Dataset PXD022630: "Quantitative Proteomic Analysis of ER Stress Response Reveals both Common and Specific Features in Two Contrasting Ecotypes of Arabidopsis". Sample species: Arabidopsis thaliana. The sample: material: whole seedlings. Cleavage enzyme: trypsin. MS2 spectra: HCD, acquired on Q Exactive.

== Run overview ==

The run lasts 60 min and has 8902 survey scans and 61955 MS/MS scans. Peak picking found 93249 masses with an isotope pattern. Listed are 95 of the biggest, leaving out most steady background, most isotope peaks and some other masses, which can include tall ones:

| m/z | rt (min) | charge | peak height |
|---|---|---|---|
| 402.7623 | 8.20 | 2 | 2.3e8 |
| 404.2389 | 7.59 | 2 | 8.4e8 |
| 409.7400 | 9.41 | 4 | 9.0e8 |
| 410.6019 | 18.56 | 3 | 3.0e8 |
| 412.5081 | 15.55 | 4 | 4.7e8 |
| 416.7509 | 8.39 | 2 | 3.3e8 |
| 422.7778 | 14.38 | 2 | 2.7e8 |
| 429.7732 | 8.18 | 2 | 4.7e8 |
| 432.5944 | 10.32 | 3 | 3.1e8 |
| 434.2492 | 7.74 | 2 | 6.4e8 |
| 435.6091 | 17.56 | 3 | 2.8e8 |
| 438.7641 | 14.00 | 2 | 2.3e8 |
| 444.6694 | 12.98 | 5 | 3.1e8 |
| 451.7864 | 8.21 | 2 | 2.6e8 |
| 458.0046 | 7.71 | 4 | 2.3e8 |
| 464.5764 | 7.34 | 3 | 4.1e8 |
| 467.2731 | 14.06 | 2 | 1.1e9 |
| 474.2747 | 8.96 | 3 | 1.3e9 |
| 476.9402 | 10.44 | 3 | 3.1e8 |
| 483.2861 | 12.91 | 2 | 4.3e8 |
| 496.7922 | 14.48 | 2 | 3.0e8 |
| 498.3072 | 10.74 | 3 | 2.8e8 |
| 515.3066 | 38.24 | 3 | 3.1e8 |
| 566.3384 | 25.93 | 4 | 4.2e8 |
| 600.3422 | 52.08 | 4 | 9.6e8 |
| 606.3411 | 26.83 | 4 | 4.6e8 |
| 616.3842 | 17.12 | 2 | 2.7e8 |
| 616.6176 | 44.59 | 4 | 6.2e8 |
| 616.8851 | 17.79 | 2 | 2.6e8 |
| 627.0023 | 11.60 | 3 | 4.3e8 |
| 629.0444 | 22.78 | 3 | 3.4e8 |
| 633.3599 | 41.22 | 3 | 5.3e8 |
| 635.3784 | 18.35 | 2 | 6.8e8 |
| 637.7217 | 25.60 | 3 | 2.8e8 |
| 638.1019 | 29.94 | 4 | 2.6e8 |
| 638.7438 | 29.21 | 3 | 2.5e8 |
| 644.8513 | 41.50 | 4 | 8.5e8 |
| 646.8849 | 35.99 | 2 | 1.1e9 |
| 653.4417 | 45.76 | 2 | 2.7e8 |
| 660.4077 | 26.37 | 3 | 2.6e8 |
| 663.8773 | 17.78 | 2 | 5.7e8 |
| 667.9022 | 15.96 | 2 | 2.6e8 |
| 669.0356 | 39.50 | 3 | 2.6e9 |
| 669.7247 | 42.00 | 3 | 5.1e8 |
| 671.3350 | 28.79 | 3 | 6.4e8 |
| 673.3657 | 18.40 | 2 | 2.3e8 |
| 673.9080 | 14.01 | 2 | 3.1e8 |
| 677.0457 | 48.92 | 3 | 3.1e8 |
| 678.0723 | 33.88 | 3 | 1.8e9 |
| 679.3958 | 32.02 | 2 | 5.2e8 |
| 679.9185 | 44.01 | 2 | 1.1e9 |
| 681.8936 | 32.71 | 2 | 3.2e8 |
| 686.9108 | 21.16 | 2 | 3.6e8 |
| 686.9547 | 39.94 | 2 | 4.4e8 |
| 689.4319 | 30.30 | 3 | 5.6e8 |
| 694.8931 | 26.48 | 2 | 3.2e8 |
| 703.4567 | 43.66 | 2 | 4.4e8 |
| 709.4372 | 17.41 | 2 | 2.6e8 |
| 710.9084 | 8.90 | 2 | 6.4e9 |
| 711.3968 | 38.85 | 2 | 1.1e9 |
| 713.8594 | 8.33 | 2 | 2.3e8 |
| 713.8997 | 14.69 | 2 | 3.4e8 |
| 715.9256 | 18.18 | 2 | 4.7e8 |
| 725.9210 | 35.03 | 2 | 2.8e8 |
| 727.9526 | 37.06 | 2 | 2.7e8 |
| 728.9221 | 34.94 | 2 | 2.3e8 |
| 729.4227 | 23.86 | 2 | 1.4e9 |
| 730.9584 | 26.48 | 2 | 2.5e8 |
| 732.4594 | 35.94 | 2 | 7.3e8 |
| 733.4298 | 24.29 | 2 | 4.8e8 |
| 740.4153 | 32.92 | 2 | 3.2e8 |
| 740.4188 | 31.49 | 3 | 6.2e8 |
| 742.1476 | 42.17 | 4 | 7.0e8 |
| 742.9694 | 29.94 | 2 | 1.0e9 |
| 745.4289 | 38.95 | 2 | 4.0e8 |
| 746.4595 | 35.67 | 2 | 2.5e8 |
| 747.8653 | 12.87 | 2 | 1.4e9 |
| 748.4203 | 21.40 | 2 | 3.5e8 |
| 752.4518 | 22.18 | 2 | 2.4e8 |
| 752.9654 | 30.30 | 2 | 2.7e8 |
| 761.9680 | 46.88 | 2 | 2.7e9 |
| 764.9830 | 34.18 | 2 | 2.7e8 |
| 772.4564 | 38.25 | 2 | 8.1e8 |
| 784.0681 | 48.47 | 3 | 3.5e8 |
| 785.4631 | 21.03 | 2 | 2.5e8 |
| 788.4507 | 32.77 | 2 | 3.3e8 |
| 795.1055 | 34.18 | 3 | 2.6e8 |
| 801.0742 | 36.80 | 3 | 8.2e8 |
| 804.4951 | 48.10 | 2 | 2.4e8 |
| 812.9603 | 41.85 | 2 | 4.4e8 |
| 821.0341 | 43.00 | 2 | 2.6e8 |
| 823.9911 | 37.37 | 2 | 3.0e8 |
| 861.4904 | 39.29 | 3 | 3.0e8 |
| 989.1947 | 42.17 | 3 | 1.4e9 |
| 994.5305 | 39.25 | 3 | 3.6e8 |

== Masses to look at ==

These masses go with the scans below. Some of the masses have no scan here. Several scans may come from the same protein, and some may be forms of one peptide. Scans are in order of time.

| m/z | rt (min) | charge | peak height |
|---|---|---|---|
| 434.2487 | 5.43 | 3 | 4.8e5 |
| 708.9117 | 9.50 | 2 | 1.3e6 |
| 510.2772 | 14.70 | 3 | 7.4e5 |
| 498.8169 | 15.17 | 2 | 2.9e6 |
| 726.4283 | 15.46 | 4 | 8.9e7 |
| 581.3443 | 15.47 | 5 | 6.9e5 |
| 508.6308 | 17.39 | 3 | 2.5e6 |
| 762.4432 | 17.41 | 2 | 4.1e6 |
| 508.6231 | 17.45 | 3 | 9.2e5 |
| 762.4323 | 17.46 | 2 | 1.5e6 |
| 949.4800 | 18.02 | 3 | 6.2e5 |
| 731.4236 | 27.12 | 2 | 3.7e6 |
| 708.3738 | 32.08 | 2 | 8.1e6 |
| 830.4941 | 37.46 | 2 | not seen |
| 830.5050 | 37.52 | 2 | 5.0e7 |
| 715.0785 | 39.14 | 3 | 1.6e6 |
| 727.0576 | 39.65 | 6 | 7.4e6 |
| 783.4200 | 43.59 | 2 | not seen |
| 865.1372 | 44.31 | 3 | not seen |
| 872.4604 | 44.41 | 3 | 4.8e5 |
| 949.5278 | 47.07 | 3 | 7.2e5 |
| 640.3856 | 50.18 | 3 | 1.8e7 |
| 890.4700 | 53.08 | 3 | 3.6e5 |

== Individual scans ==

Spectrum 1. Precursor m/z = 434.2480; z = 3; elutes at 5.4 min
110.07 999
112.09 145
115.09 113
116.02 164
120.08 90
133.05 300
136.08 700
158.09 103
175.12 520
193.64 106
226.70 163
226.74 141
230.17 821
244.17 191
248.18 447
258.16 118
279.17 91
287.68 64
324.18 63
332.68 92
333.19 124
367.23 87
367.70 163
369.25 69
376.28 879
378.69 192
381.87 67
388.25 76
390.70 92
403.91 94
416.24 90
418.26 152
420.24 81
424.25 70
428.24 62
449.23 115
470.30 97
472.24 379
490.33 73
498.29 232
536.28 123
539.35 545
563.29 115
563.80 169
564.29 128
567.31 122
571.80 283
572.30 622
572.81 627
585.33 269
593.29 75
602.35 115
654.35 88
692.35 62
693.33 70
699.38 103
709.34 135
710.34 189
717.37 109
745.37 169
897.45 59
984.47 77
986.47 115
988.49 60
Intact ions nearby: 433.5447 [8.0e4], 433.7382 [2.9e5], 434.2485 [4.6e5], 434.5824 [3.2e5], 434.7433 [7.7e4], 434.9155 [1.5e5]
Proposed sequence: [TMT6plex]-DLGSPQWLR
Reliability: 55%
Other candidates: [TMT6plex]-HQLTSTASAR - 5%; anything else - 40%
The fragments do not clearly separate these candidates.
Fragment annotation under the best match:
175.12 → y1 +R
602.35 → b4
699.38 → b5 +P
158.09 → y1-NH3
585.33 → y4-NH3
428.24 → precursor-H2O^3
112.09 → imm R-NH3
230.17 → cleaved tag

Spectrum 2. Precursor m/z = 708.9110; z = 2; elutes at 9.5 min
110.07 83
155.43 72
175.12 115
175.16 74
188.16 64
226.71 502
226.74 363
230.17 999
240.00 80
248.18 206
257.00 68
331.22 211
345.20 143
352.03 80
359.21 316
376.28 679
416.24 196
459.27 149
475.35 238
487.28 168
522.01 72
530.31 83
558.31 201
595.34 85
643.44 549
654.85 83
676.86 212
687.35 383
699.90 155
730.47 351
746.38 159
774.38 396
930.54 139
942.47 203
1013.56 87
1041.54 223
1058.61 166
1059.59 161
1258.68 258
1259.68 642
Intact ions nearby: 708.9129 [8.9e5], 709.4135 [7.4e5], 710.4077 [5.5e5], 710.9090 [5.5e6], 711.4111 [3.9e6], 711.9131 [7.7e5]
Proposed sequence: [TMT6plex]-EGAAESPAVK[TMT6plex]
Reliability: 90%
Other candidates: -
Fragment annotation:
376.28 → y1 +K[TMT6plex]
475.35 → y2 +V
643.44 → y4 +PA
730.47 → y5 +S
930.54 → y7 +AE
1058.61 → y9 +GA
359.21 → b1 +[TMT6plex]-E
416.24 → b2 +G
487.28 → b3 +A
558.31 → b4 +A
687.35 → b5 +E
774.38 → b6 +S
942.47 → b8 +PA
1041.54 → b9 +V
331.22 → a1
459.27 → a3
530.31 → a4
746.38 → a6
1013.56 → a9
699.90 → precursor-H2O^2
230.17 → cleaved tag

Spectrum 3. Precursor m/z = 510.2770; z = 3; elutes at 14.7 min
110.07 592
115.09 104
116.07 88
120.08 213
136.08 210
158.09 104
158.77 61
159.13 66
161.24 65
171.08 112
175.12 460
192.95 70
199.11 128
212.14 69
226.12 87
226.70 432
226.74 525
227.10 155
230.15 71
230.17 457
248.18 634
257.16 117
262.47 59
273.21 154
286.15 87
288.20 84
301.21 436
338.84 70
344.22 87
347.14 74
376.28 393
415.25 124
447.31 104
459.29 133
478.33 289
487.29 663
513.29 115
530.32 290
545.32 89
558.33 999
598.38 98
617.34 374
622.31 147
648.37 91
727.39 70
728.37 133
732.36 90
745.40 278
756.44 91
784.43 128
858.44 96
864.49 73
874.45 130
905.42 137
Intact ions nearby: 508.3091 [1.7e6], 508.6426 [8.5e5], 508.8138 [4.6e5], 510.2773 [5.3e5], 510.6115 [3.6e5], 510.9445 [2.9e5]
Proposed sequence: [TMT6plex]-AWAPEQSNLQR
Reliability: 99%
Other candidates: -
Fragment annotation:
175.12 → y1 +R
617.34 → y5
745.40 → y6 +Q
874.45 → y7 +E
301.21 → b1 +[TMT6plex]-A
487.29 → b2 +W
558.33 → b3 +A
784.43 → b5 +PE
158.09 → y1-NH3
286.15 → y2-NH3
513.29 → y4-NH3
727.39 → y6-H2O
728.37 → y6-NH3
273.21 → a1
459.29 → a2
756.44 → a5
199.11 → PE-CO internal
227.10 → PE internal
230.17 → cleaved tag

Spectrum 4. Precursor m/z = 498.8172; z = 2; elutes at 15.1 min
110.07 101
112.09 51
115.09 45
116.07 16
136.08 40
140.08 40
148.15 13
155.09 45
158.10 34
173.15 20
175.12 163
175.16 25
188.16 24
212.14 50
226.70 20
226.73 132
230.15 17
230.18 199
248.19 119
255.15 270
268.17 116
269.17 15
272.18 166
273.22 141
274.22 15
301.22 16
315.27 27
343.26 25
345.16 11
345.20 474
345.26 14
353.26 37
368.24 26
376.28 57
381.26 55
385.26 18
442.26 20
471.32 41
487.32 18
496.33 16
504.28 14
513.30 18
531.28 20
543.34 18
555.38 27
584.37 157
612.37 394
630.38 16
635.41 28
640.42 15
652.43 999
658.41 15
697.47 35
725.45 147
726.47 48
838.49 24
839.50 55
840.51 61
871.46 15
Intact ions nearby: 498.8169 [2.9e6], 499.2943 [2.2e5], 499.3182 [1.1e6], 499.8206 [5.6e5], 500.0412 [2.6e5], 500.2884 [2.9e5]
Proposed sequence: [TMT6plex]-DPGIIPR
Reliability: 99%
Other candidates: -
Fragment annotation:
175.12 → y1 +R
272.18 → y2 +P
385.26 → y3 +I
555.38 → y5 +GI
652.43 → y6 +P
345.20 → b1 +[TMT6plex]-D
442.26 → b2 +P
612.37 → b4 +GI
725.45 → b5 +I
158.10 → y1-NH3
255.15 → y2-NH3
368.24 → y3-NH3
635.41 → y6-NH3
584.37 → a4
697.47 → a5
155.09 → PG internal
268.17 → PGI internal
381.26 → PGII internal
112.09 → imm R-NH3
230.18 → cleaved tag
269.17 → PGI internal iso1
726.47 → b5 iso1

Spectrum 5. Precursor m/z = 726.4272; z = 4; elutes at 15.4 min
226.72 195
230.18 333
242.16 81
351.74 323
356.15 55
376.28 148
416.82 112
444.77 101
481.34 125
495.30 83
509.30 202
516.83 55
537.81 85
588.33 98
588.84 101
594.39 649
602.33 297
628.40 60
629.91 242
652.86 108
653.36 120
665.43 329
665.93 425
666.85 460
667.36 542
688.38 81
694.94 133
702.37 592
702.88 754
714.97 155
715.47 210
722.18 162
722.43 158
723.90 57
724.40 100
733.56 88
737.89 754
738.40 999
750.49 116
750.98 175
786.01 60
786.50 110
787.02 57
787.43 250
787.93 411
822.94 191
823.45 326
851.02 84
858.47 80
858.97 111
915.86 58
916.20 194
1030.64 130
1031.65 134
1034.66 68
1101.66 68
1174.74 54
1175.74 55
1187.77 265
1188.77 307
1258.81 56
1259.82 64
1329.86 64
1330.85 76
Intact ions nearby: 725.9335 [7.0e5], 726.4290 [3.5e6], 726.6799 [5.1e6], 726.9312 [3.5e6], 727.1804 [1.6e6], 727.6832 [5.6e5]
Proposed sequence: [TMT6plex]-K[TMT6plex]DGEEGEEAAVAAPEEVK[TMT6plex]K[TMT6plex]
Reliability: 99%
Other candidates: -
Fragment annotation:
376.28 → y1 +K[TMT6plex]
733.56 → y2 +K[TMT6plex]
416.82 → y3^2 +V
481.34 → y4^2 +E
1187.77 → y6 +PE
594.39 → y6^2
1258.81 → y7 +A
629.91 → y7^2
1329.86 → y8 +A
665.43 → y8^2
714.97 → y9^2 +V
750.49 → y10^2 +A
786.01 → y11^2 +A
351.74 → b2^2 +[TMT6plex]-K[TMT6plex]D
444.77 → b4^2 +GE
509.30 → b5^2 +E
537.81 → b6^2 +G
602.33 → b7^2 +E
666.85 → b8^2 +E
702.37 → b9^2 +A
737.89 → b10^2 +A
787.43 → b11^2 +V
822.94 → b12^2 +A
858.47 → b13^2 +A
722.18 → precursor-NH3^4
242.16 → AAV internal
356.15 → PEE internal
230.18 → cleaved tag
665.93 → y8^2 iso1
667.36 → b8^2 iso1
702.88 → b9^2 iso1
715.47 → y9^2 iso1
722.43 → precursor-NH3^4 iso1
738.40 → b10^2 iso1
750.98 → y10^2 iso1
786.50 → y11^2 iso1
787.93 → b11^2 iso1
823.45 → b12^2 iso1
858.97 → b13^2 iso1
1188.77 → y6 iso1
1259.82 → y7 iso1
1330.85 → y8 iso1

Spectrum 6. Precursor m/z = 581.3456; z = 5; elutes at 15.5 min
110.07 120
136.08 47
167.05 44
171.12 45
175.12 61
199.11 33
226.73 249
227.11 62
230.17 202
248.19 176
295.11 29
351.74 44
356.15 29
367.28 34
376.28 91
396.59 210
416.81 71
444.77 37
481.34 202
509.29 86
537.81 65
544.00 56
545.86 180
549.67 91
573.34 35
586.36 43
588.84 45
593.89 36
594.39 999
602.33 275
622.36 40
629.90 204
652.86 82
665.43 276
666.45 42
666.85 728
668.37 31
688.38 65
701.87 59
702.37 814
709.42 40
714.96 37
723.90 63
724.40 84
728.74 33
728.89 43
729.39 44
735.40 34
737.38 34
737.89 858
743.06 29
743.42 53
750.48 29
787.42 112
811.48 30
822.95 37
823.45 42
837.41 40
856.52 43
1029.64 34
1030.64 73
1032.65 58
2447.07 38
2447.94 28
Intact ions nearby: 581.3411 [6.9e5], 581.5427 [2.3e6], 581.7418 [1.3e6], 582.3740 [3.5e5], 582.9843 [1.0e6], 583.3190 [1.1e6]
Same neutral mass as scan 5, at another charge and at about the same time. The peaks in common include that scan's y1, y3^2, y4^2, y6^2, y7^2, y8^2, y9^2 and y10^2.
Proposed sequence: [TMT6plex]-K[TMT6plex]DGEEGEEAAVAAPEEVK[TMT6plex]K[TMT6plex]
Reliability: 90%
Other candidates: -
Fragment annotation:
376.28 → y1 +K[TMT6plex]
367.28 → y2^2 +K[TMT6plex]
416.81 → y3^2 +V
481.34 → y4^2 +E
545.86 → y5^2 +E
594.39 → y6^2 +P
396.59 → y6^3
629.90 → y7^2 +A
665.43 → y8^2 +A
714.96 → y9^2 +V
750.48 → y10^2 +A
351.74 → b2^2 +[TMT6plex]-K[TMT6plex]D
444.77 → b4^2 +GE
509.29 → b5^2 +E
537.81 → b6^2 +G
602.33 → b7^2 +E
666.85 → b8^2 +E
702.37 → b9^2 +A
737.89 → b10^2 +A
787.42 → b11^2 +V
822.95 → b12^2 +A
728.89 → b10-H2O^2
171.12 → AV internal
199.11 → PE-CO internal
227.11 → PE internal
356.15 → PEE internal
230.17 → cleaved tag
729.39 → b10-H2O^2 iso1
823.45 → b12^2 iso1

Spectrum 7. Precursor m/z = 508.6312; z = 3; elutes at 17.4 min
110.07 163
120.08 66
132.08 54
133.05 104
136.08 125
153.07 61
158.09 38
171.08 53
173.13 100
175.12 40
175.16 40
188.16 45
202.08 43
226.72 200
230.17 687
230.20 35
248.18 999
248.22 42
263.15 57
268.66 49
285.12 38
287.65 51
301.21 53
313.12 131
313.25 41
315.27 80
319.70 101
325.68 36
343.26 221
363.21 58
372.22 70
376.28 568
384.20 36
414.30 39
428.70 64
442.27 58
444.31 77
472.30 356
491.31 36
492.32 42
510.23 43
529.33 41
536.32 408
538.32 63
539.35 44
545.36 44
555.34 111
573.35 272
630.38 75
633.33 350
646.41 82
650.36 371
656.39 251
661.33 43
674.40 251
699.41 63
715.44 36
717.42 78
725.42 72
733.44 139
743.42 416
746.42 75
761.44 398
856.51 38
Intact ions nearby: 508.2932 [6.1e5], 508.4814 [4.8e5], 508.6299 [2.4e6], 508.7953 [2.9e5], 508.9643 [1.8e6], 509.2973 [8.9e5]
Proposed sequence: [TMT6plex]-LETTSLNC[Carbamidomethyl]K[TMT6plex]
Reliability: 99%
Other candidates: -
Fragment annotation:
376.28 → y1 +K[TMT6plex]
536.32 → y2 +C[Carbamidomethyl]
268.66 → y2^2
650.36 → y3 +N
325.68 → y3^2
343.26 → b1 +[TMT6plex]-L
472.30 → b2 +E
573.35 → b3 +T
674.40 → b4 +T
761.44 → b5 +S
633.33 → y3-NH3
746.42 → y4-NH3
555.34 → b3-H2O
656.39 → b4-H2O
743.42 → b5-H2O
856.51 → b6-H2O
315.27 → a1
444.31 → a2
545.36 → a3
646.41 → a4
733.44 → a5
133.05 → imm C(cam)
230.17 → cleaved tag

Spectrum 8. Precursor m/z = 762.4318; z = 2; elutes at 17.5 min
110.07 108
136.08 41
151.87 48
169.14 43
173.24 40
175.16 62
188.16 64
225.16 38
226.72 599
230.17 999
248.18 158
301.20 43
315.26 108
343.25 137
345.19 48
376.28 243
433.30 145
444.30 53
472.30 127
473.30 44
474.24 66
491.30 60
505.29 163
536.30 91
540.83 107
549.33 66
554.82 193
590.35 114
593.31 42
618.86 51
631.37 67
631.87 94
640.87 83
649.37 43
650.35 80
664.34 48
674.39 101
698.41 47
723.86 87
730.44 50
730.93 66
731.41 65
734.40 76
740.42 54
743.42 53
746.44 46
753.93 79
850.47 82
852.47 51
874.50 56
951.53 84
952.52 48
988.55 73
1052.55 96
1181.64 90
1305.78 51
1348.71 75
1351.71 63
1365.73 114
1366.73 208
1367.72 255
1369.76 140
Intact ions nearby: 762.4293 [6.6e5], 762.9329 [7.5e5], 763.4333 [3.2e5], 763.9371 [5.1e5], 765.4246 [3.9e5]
Same neutral mass as scan 7, in a different charge state and at about the same time. Shared peaks include that scan's b1, b2, b4, y1, y2 and y3.
Proposed sequence: [TMT6plex]-LETTSLNC[Carbamidomethyl]K[TMT6plex]
Reliability: 90%
Other candidates: -
Fragment annotation:
376.28 → y1 +K[TMT6plex]
536.30 → y2 +C[Carbamidomethyl]
650.35 → y3 +N
850.47 → y5 +SL
951.53 → y6 +T
1052.55 → y7 +T
1181.64 → y8 +E
343.25 → b1 +[TMT6plex]-L
472.30 → b2 +E
674.39 → b4 +TT
874.50 → b6 +SL
988.55 → b7 +N
743.42 → b5-H2O
315.26 → a1
444.30 → a2
753.93 → precursor-NH3^2
230.17 → cleaved tag
473.30 → b2 iso1
952.52 → y6 iso1

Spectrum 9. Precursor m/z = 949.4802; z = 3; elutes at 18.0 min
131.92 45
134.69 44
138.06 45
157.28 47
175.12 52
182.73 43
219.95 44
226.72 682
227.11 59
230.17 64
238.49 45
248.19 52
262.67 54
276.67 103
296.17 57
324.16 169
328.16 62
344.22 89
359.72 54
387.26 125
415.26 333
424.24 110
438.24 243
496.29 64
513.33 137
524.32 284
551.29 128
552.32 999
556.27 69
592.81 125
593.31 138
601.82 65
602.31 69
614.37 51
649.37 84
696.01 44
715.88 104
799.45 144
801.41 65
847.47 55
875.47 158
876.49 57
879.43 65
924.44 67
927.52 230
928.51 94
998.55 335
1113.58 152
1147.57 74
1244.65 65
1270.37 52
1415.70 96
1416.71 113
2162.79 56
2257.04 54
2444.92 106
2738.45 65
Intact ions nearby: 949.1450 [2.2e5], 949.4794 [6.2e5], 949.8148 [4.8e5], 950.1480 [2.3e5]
Proposed sequence: [TMT6plex]-NAHPPEPETLDGNMDAGAGQTPQLR as its M+1 isotope
Reliability: 99%
Other candidates: -
Fragment annotation:
175.12 → y1 +R
513.33 → y4 +PQL
614.37 → y5 +T
799.45 → y7 +GQ
927.52 → y9 +GA
998.55 → y10 +A
1113.58 → y11 +D
1244.65 → y12 +M
1415.70 → y14 +GN
1147.57 → y22^2
344.22 → b1 +[TMT6plex]-N
415.26 → b2 +A
552.32 → b3 +H
276.67 → b3^2
649.37 → b4 +P
875.47 → b6 +PE
438.24 → b6^2
551.29 → b8^2 +PE
601.82 → b9^2 +T
715.88 → b11^2 +LD
801.41 → b13^2 +GN
924.44 → b15^2 +MD
496.29 → y4-NH3
592.81 → b9-H2O^2
593.31 → b9-NH3^2
387.26 → a2
524.32 → a3
847.47 → a6
227.11 → PE internal
324.16 → PPE internal
328.16 → PET internal
556.27 → PETLD internal
230.17 → cleaved tag
602.31 → b9^2 iso1
876.49 → b6 iso1
1416.71 → y14 iso1

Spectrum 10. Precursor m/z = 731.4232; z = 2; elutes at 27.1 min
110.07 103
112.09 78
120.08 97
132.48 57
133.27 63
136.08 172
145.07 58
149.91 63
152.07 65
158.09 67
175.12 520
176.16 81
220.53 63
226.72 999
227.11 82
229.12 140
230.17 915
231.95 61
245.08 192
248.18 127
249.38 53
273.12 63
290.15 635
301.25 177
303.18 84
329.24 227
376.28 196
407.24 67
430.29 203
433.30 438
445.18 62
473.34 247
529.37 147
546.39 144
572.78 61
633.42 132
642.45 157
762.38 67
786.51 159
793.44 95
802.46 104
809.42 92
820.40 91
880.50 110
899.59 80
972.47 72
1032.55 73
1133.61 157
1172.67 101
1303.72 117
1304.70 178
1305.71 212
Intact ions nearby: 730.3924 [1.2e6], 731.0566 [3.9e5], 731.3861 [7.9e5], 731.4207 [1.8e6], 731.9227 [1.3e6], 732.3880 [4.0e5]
Proposed sequence: [TMT6plex]-VTVISGLTGDDR
Reliability: 99%
Other candidates: -
Fragment annotation:
175.12 → y1 +R
290.15 → y2 +D
820.40 → y8
1032.55 → y10 +VI
1133.61 → y11 +T
329.24 → b1 +[TMT6plex]-V
430.29 → b2 +T
529.37 → b3 +V
642.45 → b4 +I
786.51 → b6 +SG
899.59 → b7 +L
1172.67 → b10 +TGD
158.09 → y1-NH3
273.12 → y2-NH3
445.18 → y4-NH3
301.25 → a1
112.09 → imm R-NH3
230.17 → cleaved tag

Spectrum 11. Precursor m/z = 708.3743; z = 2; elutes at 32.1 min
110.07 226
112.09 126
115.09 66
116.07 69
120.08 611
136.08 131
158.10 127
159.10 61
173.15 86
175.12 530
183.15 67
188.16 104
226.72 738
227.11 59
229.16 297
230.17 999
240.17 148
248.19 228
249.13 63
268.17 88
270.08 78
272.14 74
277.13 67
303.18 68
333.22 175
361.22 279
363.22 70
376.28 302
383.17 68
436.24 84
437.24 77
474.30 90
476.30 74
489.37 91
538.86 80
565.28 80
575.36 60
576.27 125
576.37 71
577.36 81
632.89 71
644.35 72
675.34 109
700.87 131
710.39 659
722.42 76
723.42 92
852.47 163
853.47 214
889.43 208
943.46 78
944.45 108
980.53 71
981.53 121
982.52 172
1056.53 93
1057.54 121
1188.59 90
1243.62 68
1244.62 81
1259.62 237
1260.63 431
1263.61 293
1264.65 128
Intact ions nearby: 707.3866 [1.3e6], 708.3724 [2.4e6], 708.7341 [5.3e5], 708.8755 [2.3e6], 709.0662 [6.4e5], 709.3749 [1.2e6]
Proposed sequence: [TMT6plex]-MITFEEFNR
Reliability: 99%
Other candidates: -
Fragment annotation:
175.12 → y1 +R
436.24 → y3 +FN
565.28 → y4 +E
361.22 → b1 +[TMT6plex]-M
474.30 → b2 +I
575.36 → b3 +T
722.42 → b4 +F
980.53 → b6 +EE
158.10 → y1-NH3
272.14 → y2-NH3
333.22 → a1
112.09 → imm R-NH3
120.08 → imm F
230.17 → cleaved tag

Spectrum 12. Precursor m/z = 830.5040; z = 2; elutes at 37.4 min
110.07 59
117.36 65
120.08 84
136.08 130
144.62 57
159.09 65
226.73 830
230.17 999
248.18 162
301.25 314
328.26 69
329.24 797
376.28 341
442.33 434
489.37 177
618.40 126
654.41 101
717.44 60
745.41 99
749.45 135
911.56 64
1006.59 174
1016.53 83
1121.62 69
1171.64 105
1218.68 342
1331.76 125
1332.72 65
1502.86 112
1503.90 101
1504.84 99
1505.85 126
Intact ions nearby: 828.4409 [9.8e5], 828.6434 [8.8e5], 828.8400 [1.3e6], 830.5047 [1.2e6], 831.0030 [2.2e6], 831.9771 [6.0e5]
Proposed sequence: [TMT6plex]-VLPDGSLMEIK[TMT6plex]
Reliability: 99%
Other candidates: -
Fragment annotation:
376.28 → y1 +K[TMT6plex]
489.37 → y2 +I
618.40 → y3 +E
749.45 → y4 +M
1006.59 → y7 +GSL
1121.62 → y8 +D
1218.68 → y9 +P
1331.76 → y10 +L
329.24 → b1 +[TMT6plex]-V
442.33 → b2 +L
654.41 → b4 +PD
911.56 → b7 +GSL
1171.64 → b9 +ME
301.25 → a1
230.17 → cleaved tag

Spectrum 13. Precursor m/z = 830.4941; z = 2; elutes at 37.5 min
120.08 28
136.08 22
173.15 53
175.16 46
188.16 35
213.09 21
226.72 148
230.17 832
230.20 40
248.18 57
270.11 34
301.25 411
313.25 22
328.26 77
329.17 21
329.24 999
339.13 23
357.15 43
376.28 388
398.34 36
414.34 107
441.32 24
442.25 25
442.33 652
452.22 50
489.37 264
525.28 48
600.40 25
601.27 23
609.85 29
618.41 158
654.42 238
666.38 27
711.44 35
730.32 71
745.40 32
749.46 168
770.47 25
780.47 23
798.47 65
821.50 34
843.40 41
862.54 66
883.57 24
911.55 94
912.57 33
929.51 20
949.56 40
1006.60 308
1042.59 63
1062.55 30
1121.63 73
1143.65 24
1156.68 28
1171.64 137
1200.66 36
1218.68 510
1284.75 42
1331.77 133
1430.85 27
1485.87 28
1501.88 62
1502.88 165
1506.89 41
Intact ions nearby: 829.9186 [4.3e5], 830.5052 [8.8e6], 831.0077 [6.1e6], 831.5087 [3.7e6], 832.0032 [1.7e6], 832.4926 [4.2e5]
Same precursor as scan 12 and at about the same time. The peaks in common include that scan's y1, y2, y3, y4, y7, y8, y9 and y10.
Proposed sequence: [TMT6plex]-VLPDGSLMEIK[TMT6plex]
Reliability: 90%
Other candidates: -
Fragment annotation:
376.28 → y1 +K[TMT6plex]
489.37 → y2 +I
618.41 → y3 +E
749.46 → y4 +M
862.54 → y5 +L
949.56 → y6 +S
1006.60 → y7 +G
1121.63 → y8 +D
1218.68 → y9 +P
609.85 → y9^2
1331.77 → y10 +L
666.38 → y10^2
329.24 → b1 +[TMT6plex]-V
442.33 → b2 +L
654.42 → b4 +PD
711.44 → b5 +G
798.47 → b6 +S
911.55 → b7 +L
1042.59 → b8 +M
1171.64 → b9 +E
1284.75 → b10 +I
600.40 → y3-H2O
1200.66 → y9-H2O
780.47 → b6-H2O
301.25 → a1
414.34 → a2
770.47 → a6
883.57 → a7
1143.65 → a9
821.50 → precursor-H2O^2
213.09 → PD internal
270.11 → PDG internal
357.15 → PDGS internal
601.27 → PDGSLM internal
230.17 → cleaved tag
912.57 → b7 iso1

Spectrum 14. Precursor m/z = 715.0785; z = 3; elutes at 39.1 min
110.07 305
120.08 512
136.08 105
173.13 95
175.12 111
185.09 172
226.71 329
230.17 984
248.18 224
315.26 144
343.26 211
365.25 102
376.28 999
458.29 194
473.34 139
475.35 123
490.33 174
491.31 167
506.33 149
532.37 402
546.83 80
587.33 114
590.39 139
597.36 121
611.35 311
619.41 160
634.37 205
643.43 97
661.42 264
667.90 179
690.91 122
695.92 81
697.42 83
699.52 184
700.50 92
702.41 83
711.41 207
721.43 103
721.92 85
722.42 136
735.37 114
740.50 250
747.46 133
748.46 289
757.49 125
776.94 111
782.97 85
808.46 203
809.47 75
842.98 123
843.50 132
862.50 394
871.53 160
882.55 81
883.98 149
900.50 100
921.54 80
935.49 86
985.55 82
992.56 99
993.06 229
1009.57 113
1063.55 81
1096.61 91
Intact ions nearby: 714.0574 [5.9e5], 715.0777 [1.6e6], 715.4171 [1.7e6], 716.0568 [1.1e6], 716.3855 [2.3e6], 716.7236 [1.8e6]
Proposed sequence: [TMT6plex]-YILENFSGESLEGVK[TMT6plex]
Reliability: 99%
Other candidates: -
Fragment annotation:
376.28 → y1 +K[TMT6plex]
475.35 → y2 +V
532.37 → y3 +G
661.42 → y4 +E
506.33 → b2 +[TMT6plex]-YI
619.41 → b3 +L
748.46 → b4 +E
862.50 → b5 +N
1009.57 → b6 +F
1096.61 → b7 +S
365.25 → a1
120.08 → imm F
136.08 → imm Y
230.17 → cleaved tag
Probably mixed in: [TMT6plex]-LFPLGNPDGASITMGSSPR, 3+, precursor 716.05. Ions: y1 175.12, b2 490.33, y7 735.37, b5 757.49, b6 871.53, y9 935.49, y11 1063.55

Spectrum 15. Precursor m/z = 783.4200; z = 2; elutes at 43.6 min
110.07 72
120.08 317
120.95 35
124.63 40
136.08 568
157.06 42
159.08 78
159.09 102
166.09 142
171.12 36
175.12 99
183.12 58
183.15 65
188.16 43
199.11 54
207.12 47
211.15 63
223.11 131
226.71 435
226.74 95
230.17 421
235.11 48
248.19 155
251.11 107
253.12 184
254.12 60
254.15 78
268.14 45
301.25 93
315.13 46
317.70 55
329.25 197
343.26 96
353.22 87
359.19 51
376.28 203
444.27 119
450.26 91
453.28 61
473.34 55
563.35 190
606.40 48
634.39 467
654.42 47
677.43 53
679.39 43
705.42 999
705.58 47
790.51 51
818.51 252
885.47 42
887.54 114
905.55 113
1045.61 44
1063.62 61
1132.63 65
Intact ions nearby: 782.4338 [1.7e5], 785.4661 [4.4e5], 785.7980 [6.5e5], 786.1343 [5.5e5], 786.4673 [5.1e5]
Proposed sequence: [TMT6plex]-GYLAAISASSYSF
Reliability: 99%
Other candidates: -
Fragment annotation:
166.09 → y1 +F
253.12 → y2 +S
450.26 → b2 +[TMT6plex]-GY
563.35 → b3 +L
634.39 → b4 +A
705.42 → b5 +A
818.51 → b6 +I
905.55 → b7 +S
1063.62 → b9 +AS
235.11 → y2-H2O
887.54 → b7-H2O
1045.61 → b9-H2O
1132.63 → b10-H2O
606.40 → a4
677.43 → a5
790.51 → a6
159.08 → SA internal
223.11 → SY-CO internal
251.11 → SY internal
120.08 → imm F
136.08 → imm Y
230.17 → cleaved tag
254.12 → y2 iso1

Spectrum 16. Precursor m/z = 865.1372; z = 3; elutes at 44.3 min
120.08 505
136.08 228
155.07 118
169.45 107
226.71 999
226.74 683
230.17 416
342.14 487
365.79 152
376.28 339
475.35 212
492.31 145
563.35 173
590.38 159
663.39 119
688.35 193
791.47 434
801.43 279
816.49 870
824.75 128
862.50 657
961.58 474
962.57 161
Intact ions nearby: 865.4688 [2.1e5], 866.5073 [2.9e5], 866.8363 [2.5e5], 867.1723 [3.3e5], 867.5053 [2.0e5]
Proposed sequence: [TMT6plex]-VYALDAVFDNPEDVPEDVK[TMT6plex]
Reliability: 99%
Other candidates: -
Fragment annotation:
376.28 → y1 +K[TMT6plex]
475.35 → y2 +V
590.38 → y3 +D
816.49 → y5 +PE
492.31 → b2 +[TMT6plex]-VY
563.35 → b3 +A
791.47 → b5 +LD
862.50 → b6 +A
961.58 → b7 +V
342.14 → PED internal
120.08 → imm F
136.08 → imm Y
230.17 → cleaved tag

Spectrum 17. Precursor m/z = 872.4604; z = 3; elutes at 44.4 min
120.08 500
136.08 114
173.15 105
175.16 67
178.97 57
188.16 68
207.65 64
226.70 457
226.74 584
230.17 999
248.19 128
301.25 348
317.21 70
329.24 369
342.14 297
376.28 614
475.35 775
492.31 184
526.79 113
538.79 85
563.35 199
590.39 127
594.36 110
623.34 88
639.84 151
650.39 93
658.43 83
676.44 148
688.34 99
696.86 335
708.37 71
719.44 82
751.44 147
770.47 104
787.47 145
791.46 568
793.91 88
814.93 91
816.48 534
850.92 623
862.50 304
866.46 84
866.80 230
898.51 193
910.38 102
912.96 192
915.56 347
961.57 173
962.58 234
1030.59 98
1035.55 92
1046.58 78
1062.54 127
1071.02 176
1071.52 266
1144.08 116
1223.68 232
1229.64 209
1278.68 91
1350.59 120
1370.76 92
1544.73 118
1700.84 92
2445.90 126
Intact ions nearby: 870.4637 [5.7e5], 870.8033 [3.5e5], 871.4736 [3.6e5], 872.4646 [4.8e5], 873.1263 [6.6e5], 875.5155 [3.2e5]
Relative to scan 16, the neutral mass is about 21.97 Da heavier. Recurring here: that scan's b3, b5, b6, b7, y1, y2, y3 and y5.
Proposed sequence: [TMT6plex]-VYALDAVFDNPEDVPEDVK[TMT6plex] with a sodium ion in place of a proton (+21.982 Da); the site is not settled
Reliability: 90%
Other candidates: -
Fragment annotation:
376.28 → y1 +K[TMT6plex]
475.35 → y2 +V
590.39 → y3 +D
719.44 → y4 +E
816.48 → y5 +P
915.56 → y6 +V
526.79 → y7^2 +D[Cation:Na]
1278.68 → y9 +PE
639.84 → y9^2
696.86 → y10^2 +N
912.96 → y14^2
1062.54 → y17^2 +ALD
1144.08 → y18^2 +Y
329.24 → b1 +[TMT6plex]-V
492.31 → b2 +Y
563.35 → b3 +A
676.44 → b4 +L
791.46 → b5 +D
862.50 → b6 +A
961.57 → b7 +V
1223.68 → b9 +FD
1700.84 → b13
898.51 → y6-NH3
1035.55 → y7-NH3
688.34 → y10-NH3^2
658.43 → b4-H2O
301.25 → a1
866.46 → precursor-H2O^3
866.80 → precursor-NH3^3
342.14 → PED internal
120.08 → imm F
136.08 → imm Y
230.17 → cleaved tag

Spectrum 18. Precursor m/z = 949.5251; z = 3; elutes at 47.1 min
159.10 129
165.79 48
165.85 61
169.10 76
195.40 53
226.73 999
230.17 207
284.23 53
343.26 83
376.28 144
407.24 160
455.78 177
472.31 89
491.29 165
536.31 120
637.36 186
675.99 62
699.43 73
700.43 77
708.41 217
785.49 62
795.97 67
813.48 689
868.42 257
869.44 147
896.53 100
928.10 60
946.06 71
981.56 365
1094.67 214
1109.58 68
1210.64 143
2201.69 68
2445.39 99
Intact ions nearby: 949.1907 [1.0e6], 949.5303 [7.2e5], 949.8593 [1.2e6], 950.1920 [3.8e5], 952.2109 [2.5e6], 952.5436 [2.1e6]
Proposed sequence: [TMT6plex]-IELNNPALLAGNWTQLC[Carbamidomethyl]ATC[Carbamidomethyl]K[TMT6plex] as its M+1 isotope
Reliability: 95%
Other candidates: -
Fragment annotation:
376.28 → y1 +K[TMT6plex]
536.31 → y2 +C[Carbamidomethyl]
637.36 → y3 +T
708.41 → y4 +A
868.42 → y5 +C[Carbamidomethyl]
1109.58 → y7 +QL
1210.64 → y8 +T
343.26 → b1 +[TMT6plex]-I
472.31 → b2 +E
699.43 → b4 +LN
813.48 → b5 +N
981.56 → b7 +PA
1094.67 → b8 +L
785.49 → a5
169.10 → PA internal
159.10 → imm W
230.17 → cleaved tag
700.43 → b4 iso1
869.44 → y5 iso1

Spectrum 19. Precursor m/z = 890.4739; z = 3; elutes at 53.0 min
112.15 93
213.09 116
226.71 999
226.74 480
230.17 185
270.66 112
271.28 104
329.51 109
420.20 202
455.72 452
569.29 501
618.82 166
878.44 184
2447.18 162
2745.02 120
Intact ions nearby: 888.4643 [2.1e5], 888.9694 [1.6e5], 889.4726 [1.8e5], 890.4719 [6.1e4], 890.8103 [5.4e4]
Proposed sequence: [TMT6plex]-NHGGEDAINVIIESLGVESSMIR
Reliability: 60%
Other candidates: anything else - 40%
Fragment annotation:
878.44 → y8
420.20 → b6^2
455.72 → b7^2 +A
569.29 → b9^2 +IN
618.82 → b10^2 +V
230.17 → cleaved tag

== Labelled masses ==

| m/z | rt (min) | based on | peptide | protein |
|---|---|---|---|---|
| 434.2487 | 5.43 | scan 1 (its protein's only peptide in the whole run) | [TMT6plex]-DLGSPQWLR (uncertain) | ADP-ribosyl cyclase/cyclic ADP-ribose hydrolase (A0A5S9X0S3), if the peptide is right (rests on one peptide) |
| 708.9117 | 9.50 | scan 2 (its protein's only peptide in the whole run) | [TMT6plex]-EGAAESPAVK[TMT6plex] | STKL1 (or a close relative) (rests on one peptide) |
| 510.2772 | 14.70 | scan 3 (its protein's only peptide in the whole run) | [TMT6plex]-AWAPEQSNLQR | CAD1 (rests on one peptide) |
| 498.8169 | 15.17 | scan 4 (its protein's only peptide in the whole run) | [TMT6plex]-DPGIIPR | PAT07 (or a close relative) (rests on one peptide) |
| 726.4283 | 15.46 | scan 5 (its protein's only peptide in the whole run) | [TMT6plex]-K[TMT6plex]DGEEGEEAAVAAPEEVK[TMT6plex]K[TMT6plex] | RPS8A (rests on one peptide) |
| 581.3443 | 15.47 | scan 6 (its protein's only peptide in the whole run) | [TMT6plex]-K[TMT6plex]DGEEGEEAAVAAPEEVK[TMT6plex]K[TMT6plex] | RPS8A (rests on one peptide) |
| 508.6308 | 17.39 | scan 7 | [TMT6plex]-LETTSLNC[Carbamidomethyl]K[TMT6plex] | XK2 |
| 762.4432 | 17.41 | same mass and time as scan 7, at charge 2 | [TMT6plex]-LETTSLNC[Carbamidomethyl]K[TMT6plex] | XK2 |
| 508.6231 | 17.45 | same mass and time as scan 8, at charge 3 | [TMT6plex]-LETTSLNC[Carbamidomethyl]K[TMT6plex] | XK2 |
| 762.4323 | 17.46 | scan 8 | [TMT6plex]-LETTSLNC[Carbamidomethyl]K[TMT6plex] | XK2 |
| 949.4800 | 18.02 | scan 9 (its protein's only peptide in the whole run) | [TMT6plex]-NAHPPEPETLDGNMDAGAGQTPQLR as its M+1 isotope | PAT07 (rests on one peptide) |
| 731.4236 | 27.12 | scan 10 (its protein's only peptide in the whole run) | [TMT6plex]-VTVISGLTGDDR | F14L17.11 (rests on one peptide) |
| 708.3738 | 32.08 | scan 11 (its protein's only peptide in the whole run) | [TMT6plex]-MITFEEFNR | Carboxyvinyl-carboxyphosphonate phosphorylmutase, chloroplastic (A0A5S9VFC2) (rests on one peptide) |
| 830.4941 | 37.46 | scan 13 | [TMT6plex]-VLPDGSLMEIK[TMT6plex] | MOD1 |
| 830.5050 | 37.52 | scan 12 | [TMT6plex]-VLPDGSLMEIK[TMT6plex] | MOD1 |
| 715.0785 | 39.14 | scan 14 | [TMT6plex]-YILENFSGESLEGVK[TMT6plex] | XK2 |
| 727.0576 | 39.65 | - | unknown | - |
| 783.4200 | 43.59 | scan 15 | [TMT6plex]-GYLAAISASSYSF | MOD1 |
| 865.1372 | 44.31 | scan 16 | [TMT6plex]-VYALDAVFDNPEDVPEDVK[TMT6plex] | MOD1 |
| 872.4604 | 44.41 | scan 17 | [TMT6plex]-VYALDAVFDNPEDVPEDVK[TMT6plex] with a sodium ion in place of a proton (+21.982 Da) (unlocalised) | MOD1 |
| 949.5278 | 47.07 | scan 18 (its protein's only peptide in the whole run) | [TMT6plex]-IELNNPALLAGNWTQLC[Carbamidomethyl]ATC[Carbamidomethyl]K[TMT6plex] as its M+1 isotope | PAT24 (rests on one peptide) |
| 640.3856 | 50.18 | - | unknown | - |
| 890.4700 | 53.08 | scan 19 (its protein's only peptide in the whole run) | [TMT6plex]-NHGGEDAINVIIESLGVESSMIR (uncertain) | Uncharacterized protein (A0A178VJL9), if the peptide is right (rests on one peptide) |

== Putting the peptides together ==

- Scans 4 and 9: 2 peptides of Probable protein S-acyltransferase 7 (PAT07, Q0WQK2). These scans cover residues 101-132 of its 443 residues. 1 of the peptides could also come from a close relative.
- Scans 7, 8 and 14: 2 peptides of Xylulose kinase 2 (XK2, Q949W8). These scans cover residues 397-411 and 515-523 of its 558 residues.
- Scans 12, 13, 15, 16 and 17: 3 peptides of Enoyl-[acyl-carrier-protein] reductase [NADH], chloroplastic (MOD1, Q9SLA8). These scans cover residues 149-159, 161-179 and 230-242 of its 390 residues.